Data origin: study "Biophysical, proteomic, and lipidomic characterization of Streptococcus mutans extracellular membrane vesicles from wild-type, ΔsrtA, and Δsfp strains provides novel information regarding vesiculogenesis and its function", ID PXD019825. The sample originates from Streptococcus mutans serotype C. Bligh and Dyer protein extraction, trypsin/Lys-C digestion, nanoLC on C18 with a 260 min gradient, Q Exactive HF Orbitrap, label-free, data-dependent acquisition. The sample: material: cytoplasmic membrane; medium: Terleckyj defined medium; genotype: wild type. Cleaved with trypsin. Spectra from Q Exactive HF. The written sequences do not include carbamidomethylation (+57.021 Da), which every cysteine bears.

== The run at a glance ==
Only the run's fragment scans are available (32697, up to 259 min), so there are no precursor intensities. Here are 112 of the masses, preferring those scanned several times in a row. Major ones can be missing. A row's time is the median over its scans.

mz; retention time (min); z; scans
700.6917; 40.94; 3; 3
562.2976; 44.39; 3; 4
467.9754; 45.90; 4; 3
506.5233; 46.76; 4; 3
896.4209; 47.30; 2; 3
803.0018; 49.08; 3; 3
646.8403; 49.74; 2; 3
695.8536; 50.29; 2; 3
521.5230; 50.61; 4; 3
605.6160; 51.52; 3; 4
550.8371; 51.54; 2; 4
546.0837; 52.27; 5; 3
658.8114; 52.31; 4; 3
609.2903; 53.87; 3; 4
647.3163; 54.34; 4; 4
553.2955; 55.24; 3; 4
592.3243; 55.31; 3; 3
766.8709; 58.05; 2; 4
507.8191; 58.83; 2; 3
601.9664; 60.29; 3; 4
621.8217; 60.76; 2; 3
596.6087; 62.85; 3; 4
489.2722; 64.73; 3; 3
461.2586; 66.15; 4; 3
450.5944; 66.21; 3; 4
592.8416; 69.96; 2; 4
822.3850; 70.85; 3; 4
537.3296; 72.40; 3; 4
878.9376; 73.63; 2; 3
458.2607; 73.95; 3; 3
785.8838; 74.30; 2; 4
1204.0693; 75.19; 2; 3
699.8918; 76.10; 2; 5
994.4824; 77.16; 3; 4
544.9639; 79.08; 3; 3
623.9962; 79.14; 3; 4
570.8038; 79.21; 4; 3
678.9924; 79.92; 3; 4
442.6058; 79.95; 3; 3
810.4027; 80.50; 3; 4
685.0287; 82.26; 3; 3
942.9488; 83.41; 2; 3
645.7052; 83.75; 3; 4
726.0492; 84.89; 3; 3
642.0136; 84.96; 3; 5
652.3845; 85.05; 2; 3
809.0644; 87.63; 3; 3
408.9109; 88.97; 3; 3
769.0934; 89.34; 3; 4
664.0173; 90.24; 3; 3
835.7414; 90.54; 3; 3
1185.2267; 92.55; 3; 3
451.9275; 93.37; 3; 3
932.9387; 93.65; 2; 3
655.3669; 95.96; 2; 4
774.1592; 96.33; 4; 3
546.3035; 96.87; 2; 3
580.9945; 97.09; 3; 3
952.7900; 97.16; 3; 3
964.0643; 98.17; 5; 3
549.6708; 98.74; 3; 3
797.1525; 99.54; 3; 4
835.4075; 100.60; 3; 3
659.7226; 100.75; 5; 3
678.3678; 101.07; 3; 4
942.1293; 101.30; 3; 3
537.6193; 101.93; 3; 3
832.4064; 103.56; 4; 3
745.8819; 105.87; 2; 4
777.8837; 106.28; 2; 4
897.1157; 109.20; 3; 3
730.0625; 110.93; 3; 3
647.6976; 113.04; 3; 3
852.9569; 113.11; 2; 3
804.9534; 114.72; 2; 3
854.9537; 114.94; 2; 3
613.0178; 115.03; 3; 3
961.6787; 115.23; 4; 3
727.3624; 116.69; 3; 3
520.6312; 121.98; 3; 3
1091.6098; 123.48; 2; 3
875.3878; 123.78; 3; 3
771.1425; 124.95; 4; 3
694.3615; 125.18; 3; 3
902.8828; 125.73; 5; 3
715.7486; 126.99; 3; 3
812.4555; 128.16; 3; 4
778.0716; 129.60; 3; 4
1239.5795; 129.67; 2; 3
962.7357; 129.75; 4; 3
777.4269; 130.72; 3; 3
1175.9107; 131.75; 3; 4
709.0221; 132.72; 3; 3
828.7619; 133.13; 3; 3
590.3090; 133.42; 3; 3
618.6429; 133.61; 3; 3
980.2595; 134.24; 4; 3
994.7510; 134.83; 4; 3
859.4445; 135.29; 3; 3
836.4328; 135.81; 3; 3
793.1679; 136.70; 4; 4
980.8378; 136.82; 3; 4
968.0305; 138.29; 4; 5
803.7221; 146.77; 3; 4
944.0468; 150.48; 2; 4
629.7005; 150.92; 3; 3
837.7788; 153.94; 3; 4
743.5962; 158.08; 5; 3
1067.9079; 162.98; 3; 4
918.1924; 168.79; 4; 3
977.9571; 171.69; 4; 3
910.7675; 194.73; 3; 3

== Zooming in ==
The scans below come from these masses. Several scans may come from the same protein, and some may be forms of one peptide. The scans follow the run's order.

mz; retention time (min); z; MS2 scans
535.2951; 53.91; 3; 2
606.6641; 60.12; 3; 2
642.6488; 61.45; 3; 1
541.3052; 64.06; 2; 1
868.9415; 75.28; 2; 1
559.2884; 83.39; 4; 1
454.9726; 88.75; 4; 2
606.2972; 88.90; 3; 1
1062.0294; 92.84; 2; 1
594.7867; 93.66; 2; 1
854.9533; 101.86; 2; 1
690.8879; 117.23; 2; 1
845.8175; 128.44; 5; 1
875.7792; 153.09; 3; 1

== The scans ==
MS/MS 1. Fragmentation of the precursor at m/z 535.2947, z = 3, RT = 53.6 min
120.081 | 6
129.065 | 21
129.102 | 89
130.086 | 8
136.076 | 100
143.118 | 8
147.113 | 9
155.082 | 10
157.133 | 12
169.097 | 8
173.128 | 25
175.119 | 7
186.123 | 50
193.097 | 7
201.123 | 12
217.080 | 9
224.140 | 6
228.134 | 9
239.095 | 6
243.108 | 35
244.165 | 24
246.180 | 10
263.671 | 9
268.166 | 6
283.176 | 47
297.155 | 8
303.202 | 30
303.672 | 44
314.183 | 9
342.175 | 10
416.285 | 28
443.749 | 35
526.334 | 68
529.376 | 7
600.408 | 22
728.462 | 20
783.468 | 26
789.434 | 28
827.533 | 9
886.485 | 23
What each peak is:
129.065	b2
129.102	y1-18
130.086	y1-17
136.076	imm(Y)
147.113	y1
244.165	y2
263.671	y5(2+)
268.166	int. GLP
283.176	int. PGK
526.334	y5
783.468	y8
Proposed sequence: AGYTVTDLSGLPGKPK, 90%
Source protein: Aldoketomutase (lguL, Q8DSZ8)

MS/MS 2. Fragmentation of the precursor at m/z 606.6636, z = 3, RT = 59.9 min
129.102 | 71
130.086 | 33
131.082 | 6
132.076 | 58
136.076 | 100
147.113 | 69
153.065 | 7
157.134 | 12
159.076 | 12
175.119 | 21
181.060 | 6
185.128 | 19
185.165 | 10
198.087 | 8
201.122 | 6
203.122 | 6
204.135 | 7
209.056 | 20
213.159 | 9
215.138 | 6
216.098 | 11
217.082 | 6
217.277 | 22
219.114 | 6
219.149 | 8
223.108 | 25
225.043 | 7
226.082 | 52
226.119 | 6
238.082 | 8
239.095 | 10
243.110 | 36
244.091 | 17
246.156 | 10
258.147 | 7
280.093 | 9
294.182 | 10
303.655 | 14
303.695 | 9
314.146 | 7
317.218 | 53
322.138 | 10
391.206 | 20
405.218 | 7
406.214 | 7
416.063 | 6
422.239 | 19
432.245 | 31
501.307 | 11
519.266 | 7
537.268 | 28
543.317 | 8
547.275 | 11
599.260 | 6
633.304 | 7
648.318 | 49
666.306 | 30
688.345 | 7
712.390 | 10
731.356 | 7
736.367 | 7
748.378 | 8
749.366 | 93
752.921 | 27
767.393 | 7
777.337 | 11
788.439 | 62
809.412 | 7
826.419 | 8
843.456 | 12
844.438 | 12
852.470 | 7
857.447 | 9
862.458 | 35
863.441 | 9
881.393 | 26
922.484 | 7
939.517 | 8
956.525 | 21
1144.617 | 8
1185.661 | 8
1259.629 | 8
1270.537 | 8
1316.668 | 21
What each peak is: no assignments
Proposed sequence: no reliable match

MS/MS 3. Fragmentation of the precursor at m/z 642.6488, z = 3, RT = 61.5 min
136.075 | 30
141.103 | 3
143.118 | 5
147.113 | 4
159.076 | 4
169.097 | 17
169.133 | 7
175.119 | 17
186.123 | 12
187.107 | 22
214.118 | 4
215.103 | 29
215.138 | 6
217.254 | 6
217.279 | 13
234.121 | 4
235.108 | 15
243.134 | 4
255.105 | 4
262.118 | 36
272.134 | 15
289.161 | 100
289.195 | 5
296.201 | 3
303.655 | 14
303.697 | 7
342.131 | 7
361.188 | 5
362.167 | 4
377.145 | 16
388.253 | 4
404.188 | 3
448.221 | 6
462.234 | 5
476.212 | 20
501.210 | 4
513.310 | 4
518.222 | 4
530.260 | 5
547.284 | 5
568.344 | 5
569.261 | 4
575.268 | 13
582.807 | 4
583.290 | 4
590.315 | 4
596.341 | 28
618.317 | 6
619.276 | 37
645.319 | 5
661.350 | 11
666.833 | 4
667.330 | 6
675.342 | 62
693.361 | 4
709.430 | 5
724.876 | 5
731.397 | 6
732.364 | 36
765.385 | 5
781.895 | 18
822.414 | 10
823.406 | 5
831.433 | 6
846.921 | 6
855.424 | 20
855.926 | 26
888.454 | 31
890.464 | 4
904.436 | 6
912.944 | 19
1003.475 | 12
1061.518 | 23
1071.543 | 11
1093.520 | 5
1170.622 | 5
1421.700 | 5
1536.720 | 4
What each peak is: no assignments
Proposed sequence: no reliable match

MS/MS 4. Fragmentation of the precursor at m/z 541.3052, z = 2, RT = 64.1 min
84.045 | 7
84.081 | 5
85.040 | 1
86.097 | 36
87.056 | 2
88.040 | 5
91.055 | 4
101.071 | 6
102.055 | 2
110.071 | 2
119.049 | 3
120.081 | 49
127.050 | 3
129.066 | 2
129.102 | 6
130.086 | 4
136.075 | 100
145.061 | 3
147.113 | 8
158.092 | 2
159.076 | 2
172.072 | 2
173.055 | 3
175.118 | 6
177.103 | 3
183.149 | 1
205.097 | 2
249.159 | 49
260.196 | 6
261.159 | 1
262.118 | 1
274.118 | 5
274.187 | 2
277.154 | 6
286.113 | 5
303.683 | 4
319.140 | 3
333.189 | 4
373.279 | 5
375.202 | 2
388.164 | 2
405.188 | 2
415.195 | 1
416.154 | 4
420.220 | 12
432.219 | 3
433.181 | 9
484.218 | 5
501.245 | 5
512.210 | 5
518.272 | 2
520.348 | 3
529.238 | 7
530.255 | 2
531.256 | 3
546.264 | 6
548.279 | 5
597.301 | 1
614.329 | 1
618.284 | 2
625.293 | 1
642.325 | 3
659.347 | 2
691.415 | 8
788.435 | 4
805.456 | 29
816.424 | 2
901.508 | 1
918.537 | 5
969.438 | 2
What each peak is:
84.081	imm(K-17)
86.097	imm(L/I)
87.056	imm(N)
120.081	imm(F)
129.102	y1-18
130.086	y1-17
136.075	imm(Y)
147.113	y1
172.072	int. NG
249.159	a2
260.196	y2
261.159	int. FL
262.118	int. NF
277.154	b2
286.113	int. NGN
319.140	int. GNF
373.279	y3
375.202	int. NFL
433.181	int. NGNF
520.348	y4
691.415	y6
788.435	y7-17
805.456	y7
901.508	y8-17
918.537	y8
Proposed sequence: YLNGNFLIK, 99%
Source protein: Probable bifunctional oligoribonuclease and PAP phosphatase NrnA (nrnA, Q8DTN6)

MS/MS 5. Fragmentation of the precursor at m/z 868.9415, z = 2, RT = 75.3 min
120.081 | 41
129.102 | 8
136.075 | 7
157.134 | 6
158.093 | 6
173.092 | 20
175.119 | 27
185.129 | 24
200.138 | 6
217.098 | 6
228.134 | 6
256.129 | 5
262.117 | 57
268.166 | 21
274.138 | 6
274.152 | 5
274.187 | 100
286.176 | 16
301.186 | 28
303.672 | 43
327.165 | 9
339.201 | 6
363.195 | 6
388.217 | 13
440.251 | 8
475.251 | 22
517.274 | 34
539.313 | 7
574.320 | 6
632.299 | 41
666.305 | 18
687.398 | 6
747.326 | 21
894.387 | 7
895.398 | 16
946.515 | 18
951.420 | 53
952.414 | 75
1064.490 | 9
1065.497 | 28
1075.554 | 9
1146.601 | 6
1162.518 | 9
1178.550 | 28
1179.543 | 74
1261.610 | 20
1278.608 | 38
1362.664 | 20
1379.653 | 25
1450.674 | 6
What each peak is:
120.081	imm(F)
129.102	y1-18
256.129	int. VSS-18
262.117	b2
274.138	int. VSS
301.186	y3
388.217	y4
475.251	y5
574.320	y6
687.398	y7
946.515	y10
1075.554	y11
1146.601	y12
1261.610	y13
1362.664	y14
Proposed sequence: FNLTDAETSAIVSSPGK, 99%
Source protein: Probable bifunctional oligoribonuclease and PAP phosphatase NrnA (nrnA, Q8DTN6)
Looks chimeric with: LATATVNLGFDDQDVR/2 at m/z 867.94, with y1 175.119, b2 185.129, y2 274.187, b3 286.176, y4 517.274, y5 632.299, y6 747.326, y7 894.387, y9 1064.490

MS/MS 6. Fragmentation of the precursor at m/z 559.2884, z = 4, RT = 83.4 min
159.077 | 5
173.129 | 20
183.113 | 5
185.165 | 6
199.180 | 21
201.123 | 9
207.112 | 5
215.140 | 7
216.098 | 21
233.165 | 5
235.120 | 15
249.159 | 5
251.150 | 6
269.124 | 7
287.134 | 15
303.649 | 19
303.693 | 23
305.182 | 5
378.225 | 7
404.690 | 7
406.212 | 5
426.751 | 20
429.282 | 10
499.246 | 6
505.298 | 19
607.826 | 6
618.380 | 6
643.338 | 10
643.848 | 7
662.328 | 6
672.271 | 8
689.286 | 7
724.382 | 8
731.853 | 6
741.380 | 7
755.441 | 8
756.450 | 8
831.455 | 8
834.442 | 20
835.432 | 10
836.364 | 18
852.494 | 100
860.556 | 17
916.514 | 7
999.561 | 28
What each peak is:
159.077	int. AS
201.123	y2-17
216.098	int. SQ
235.120	int. PH
251.150	int. HI
269.124	int. ASQ-18
287.134	int. ASQ
305.182	y3
378.225	y7(2+)
426.751	y8(2+)
505.298	y5
607.826	y11(2+)
618.380	y6
672.271	b6-17
689.286	b6
755.441	y7
836.364	b7
852.494	y8
999.561	y9
Proposed sequence: MDKAENFIASQFPHISLSAK, 99%
Source protein: GTPase HflX (hflX, A0AAX1K311)

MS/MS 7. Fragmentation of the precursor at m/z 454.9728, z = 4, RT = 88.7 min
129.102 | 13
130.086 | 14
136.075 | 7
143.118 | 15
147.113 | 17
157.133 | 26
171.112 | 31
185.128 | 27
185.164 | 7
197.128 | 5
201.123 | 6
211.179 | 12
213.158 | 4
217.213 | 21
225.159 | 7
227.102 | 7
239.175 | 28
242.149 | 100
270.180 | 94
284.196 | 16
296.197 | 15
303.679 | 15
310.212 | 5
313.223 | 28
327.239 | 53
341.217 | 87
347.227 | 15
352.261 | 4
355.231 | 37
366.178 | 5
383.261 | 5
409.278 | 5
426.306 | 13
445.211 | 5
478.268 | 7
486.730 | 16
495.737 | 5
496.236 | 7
What each peak is:
129.102	y1-18
130.086	y1-17
147.113	y1
201.123	a2
347.227	y3
366.178	b3
445.211	b8(2+)
478.268	y4
486.730	b9-18(2+)
495.737	b9(2+)
Proposed sequence: DLHDTLGHTFAMMSLK, 90%
Source protein: histidine kinase (IGS65_000980, A0AAX1K2V2)

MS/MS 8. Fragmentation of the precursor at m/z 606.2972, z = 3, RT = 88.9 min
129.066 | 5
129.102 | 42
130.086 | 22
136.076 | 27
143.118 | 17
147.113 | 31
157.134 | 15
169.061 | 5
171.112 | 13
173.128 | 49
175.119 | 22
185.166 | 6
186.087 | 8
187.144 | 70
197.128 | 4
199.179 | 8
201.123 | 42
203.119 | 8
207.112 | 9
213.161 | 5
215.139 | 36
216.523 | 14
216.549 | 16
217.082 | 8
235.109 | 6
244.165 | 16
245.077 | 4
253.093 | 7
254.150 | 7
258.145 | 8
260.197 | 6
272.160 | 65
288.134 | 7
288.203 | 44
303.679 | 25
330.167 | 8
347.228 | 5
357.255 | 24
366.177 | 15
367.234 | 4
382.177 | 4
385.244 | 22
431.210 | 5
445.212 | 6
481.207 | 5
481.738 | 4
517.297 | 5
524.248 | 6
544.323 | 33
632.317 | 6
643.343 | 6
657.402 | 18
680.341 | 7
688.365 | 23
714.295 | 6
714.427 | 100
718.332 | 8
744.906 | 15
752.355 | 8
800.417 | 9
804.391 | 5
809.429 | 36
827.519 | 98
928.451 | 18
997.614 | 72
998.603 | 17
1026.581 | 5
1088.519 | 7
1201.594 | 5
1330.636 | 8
The same neutral mass as scan 7, at another charge and at about the same time. Recurring here: that scan's b3, b8(2+), y1 and y3.
What each peak is:
129.102	y1-18
130.086	y1-17
147.113	y1
201.123	a2
260.197	y2
347.228	y3
366.177	b3
445.212	b8(2+)
481.207	b4
680.341	y6
752.355	b7
928.451	y8
Proposed sequence: DLHDTLGHTFAMMSLK, 90%
Source protein: histidine kinase (IGS65_000980, A0AAX1K2V2)
Looks chimeric with: TLGIIGLGAIGAR/2 at m/z 606.38, with y1 175.119, b2 215.139, b3 272.160, b4 385.244, y6 544.323, y7 657.402, y8 714.427, y11 997.614

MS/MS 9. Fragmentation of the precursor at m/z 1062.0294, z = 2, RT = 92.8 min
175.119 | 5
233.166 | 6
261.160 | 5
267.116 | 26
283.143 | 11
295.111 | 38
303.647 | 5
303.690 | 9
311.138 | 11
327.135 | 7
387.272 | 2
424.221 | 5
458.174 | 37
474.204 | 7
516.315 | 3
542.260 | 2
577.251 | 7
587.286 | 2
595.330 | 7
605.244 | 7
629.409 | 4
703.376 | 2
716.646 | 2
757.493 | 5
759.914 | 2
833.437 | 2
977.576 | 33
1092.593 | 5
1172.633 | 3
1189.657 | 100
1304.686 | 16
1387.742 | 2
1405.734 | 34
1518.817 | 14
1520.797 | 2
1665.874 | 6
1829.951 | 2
What each peak is:
175.119	y1
233.166	int. FI-28
261.160	int. FI
267.116	a2
283.143	int. YF-28
295.111	b2
311.138	int. YF
327.135	int. YY
387.272	y3
424.221	int. YFI
458.174	b3
474.204	int. YYF
516.315	y4
577.251	a4
587.286	int. YYFI
595.330	y10(2+)
605.244	b4
703.376	y12(2+)
757.493	y6
759.914	y13(2+)
833.437	y14(2+)
977.576	y8
1172.633	y10-17
1189.657	y10
1304.686	y11
1405.734	y12
1518.817	y13
1665.874	y14
Proposed sequence: MYYFITDPDGYKIEVIR, 99%
Source protein: Aldoketomutase (lguL, Q8DSZ8)

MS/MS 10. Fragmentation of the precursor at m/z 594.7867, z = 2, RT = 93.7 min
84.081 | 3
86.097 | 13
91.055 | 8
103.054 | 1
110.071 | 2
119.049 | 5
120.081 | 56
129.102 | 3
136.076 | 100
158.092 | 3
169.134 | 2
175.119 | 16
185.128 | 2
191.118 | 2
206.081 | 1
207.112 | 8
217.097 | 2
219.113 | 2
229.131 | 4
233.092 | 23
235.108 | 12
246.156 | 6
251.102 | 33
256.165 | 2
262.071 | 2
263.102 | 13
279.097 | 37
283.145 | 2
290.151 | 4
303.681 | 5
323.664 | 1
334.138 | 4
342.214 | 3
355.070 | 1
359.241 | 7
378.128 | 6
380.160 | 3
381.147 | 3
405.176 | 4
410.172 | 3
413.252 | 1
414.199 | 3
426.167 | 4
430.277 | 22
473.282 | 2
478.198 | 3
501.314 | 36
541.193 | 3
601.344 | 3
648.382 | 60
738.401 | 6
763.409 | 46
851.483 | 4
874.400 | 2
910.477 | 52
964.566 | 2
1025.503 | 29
What each peak is:
86.097	imm(L/I)
120.081	imm(F)
136.076	imm(Y)
158.092	y1-17
175.119	y1
185.128	int. AL
191.118	int. FA-28
219.113	int. FA
229.131	y2-17
235.108	int. DF-28
246.156	y2
251.102	a2
256.165	int. AAL
263.102	int. DF
279.097	b2
290.151	int. FAA
334.138	int. DFA
342.214	y3-17
359.241	y3
378.128	int. DFD
405.176	int. DFAA
410.172	int. FDF
413.252	y4-17
426.167	b3
430.277	y4
501.314	y5
541.193	b4
648.382	y6
763.409	y7
910.477	y8
1025.503	y9
Proposed sequence: YDFDFAALAR, 99%
Source protein: Probable bifunctional oligoribonuclease and PAP phosphatase NrnA (nrnA, Q8DTN6)

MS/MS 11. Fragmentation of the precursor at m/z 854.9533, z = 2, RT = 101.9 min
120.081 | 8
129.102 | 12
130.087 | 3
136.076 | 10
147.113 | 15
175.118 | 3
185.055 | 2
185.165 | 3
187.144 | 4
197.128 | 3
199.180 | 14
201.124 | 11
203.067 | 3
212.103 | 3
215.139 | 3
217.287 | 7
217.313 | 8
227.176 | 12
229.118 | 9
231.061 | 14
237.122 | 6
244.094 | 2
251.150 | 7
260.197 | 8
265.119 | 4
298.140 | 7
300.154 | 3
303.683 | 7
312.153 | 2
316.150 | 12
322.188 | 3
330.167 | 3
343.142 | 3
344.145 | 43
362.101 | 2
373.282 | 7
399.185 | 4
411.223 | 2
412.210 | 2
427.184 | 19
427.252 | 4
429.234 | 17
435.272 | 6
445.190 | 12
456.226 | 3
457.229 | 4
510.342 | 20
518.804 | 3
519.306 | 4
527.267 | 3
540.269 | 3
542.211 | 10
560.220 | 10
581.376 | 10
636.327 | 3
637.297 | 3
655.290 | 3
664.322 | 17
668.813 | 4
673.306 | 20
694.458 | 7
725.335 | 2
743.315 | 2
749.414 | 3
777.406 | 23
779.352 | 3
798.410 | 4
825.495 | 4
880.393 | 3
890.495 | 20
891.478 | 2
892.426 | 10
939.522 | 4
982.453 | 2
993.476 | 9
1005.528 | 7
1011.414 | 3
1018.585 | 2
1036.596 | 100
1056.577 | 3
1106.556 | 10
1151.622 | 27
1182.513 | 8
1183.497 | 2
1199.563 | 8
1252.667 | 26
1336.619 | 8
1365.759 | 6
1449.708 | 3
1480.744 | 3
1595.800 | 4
What each peak is:
129.102	y1-18
130.087	y1-17
147.113	y1
260.197	y2
312.153	int. DLT-18
322.188	int. LAH
330.167	int. DLT
343.142	int. PNM
373.282	y3
435.272	int. LAHL
445.190	int. DLTD
456.226	int. PNML
510.342	y4
518.804	y9(2+)
519.306	y9(2+) M+1
527.267	int. PNMLA
540.269	b5-17
581.376	y5
655.290	b6-17
664.322	int. PNMLAH
694.458	y6
825.495	y7
1036.596	y9
1151.622	y10
1252.667	y11
1365.759	y12
Proposed sequence: INDLTDPNMLAHLLK via the M+1 peak, 90%
Source protein: Glyceraldehyde-3-phosphate dehydrogenase (gapC, Q8DVV3)

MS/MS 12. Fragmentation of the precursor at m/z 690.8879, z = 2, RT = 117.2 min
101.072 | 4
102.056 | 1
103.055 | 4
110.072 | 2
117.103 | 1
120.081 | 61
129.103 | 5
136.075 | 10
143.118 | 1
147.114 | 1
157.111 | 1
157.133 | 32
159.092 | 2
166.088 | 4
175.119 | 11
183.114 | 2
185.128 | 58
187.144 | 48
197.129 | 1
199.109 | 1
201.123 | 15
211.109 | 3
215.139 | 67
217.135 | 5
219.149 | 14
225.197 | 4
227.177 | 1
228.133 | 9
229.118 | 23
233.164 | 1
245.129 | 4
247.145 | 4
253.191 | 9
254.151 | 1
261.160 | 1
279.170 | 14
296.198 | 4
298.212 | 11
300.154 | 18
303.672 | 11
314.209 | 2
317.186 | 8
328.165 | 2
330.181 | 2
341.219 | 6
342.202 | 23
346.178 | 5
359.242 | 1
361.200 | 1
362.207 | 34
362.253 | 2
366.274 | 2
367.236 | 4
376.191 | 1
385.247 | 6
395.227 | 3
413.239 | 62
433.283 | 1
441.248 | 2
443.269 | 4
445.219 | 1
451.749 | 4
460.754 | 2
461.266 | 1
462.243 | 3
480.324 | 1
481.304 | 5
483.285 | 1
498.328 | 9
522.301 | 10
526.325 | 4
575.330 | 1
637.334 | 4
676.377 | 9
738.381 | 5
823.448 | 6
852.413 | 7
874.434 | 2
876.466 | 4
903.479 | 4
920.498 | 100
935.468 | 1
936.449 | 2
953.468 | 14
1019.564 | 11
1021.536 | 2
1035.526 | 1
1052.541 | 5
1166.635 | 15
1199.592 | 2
What each peak is:
120.081	imm(F)
159.092	imm(W)
175.119	y1
187.144	a2
197.129	b2-18
215.139	b2
217.135	int. PF-28
219.149	int. FV-28
233.164	int. LF-28
245.129	int. PF
247.145	int. FV
261.160	int. LF
328.165	int. PFT-18
330.181	y5-17(2+)
346.178	int. PFT
361.200	y2
362.207	b3
443.269	b4-18
445.219	y3-17
451.749	y7-18(2+)
460.754	y7(2+)
462.243	y3
575.330	y4
676.377	y5
823.448	y6
903.479	y7-17
920.498	y7
1019.564	y8
1166.635	y9
Proposed sequence: TLFVPFTITWR, 99%
Source protein: GTPase HflX (hflX, A0AAX1K311)
Looks chimeric with: VQLVGDDFFVTNTDYLAR/3 at m/z 691.68, with b2 228.133, b3 341.219, y3 359.242, y4 522.301, y5 637.334, y6 738.381, b8 874.434, y8 953.468, y9 1052.541

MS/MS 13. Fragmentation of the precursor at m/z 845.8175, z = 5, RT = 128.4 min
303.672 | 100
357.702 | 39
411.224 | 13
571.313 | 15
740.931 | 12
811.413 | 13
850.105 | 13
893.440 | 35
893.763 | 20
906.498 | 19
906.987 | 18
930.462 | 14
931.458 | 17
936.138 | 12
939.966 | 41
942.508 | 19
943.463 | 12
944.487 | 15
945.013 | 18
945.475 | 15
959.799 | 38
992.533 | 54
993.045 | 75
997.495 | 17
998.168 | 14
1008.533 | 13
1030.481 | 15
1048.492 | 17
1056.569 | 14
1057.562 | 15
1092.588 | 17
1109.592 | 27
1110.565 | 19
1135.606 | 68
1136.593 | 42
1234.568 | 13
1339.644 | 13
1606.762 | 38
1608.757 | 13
What each peak is:
357.702	y6(2+)
740.931	y14(2+)
811.413	y22(3+)
893.440	y24(3+)
936.138	y25(3+)
943.463	b9-18
944.487	y17(2+)
959.799	y26(3+)
997.495	y27(3+)
1008.533	y18(2+)
1030.481	b10-18
1048.492	b10
1234.568	b11
1339.644	y24(2+)
Proposed sequence: VTGYNEPSLSWLAQMDDVSDKDYEGALVIVVDTANRPR via the M+1 peak, 90%
Source protein: Probable bifunctional oligoribonuclease and PAP phosphatase NrnA (nrnA, Q8DTN6)

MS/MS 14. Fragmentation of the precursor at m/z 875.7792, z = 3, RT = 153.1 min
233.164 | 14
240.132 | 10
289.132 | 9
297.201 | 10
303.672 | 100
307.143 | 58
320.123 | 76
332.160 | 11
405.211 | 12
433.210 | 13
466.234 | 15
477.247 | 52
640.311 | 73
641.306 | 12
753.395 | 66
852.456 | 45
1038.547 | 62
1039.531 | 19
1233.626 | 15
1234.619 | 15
What each peak is:
289.132	y2-18
307.143	y2
320.123	b3
405.211	a4
433.210	b4
477.247	y4
640.311	y5
753.395	y6
852.456	y7
1038.547	y8
Proposed sequence: GDFIQPSVAALNCTLWVIYGLCK, 90%
Source protein: Integral membrane protein (IGS65_001165, A0AAX1K4X4)

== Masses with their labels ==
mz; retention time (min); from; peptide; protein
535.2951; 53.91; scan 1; AGYTVTDLSGLPGKPK; lguL
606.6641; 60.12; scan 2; unlabelled; -
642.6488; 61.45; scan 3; unlabelled; -
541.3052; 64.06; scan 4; YLNGNFLIK; nrnA
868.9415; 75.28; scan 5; FNLTDAETSAIVSSPGK; nrnA
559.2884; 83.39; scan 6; MDKAENFIASQFPHISLSAK; hflX
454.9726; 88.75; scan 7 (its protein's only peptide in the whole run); DLHDTLGHTFAMMSLK; histidine kinase (A0AAX1K2V2) (rests on one peptide)
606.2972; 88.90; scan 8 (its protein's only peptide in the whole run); DLHDTLGHTFAMMSLK; histidine kinase (A0AAX1K2V2) (rests on one peptide)
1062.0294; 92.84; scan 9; MYYFITDPDGYKIEVIR; lguL
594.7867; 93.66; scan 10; YDFDFAALAR; nrnA
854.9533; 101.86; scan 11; INDLTDPNMLAHLLK via the M+1 peak; gapC
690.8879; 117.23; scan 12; TLFVPFTITWR; hflX
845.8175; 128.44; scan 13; VTGYNEPSLSWLAQMDDVSDKDYEGALVIVVDTANRPR via the M+1 peak; nrnA
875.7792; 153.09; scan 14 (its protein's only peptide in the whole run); GDFIQPSVAALNCTLWVIYGLCK; Integral membrane protein (A0AAX1K4X4) (rests on one peptide)

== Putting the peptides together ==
- Scans 1 and 9: 2 peptides of Aldoketomutase (lguL, Q8DSZ8). These scans cover residues 91-123 of its 130 residues.
- Scans 4, 5, 10 and 13: 4 peptides of Probable bifunctional oligoribonuclease and PAP phosphatase NrnA (nrnA, Q8DTN6). These scans cover residues 51-88, 94-102, 178-187 and 227-243 of its 310 residues.
- Scans 6 and 12: 2 peptides of GTPase HflX (hflX, A0AAX1K311). These scans cover residues 320-339 and 357-367 of its 415 residues.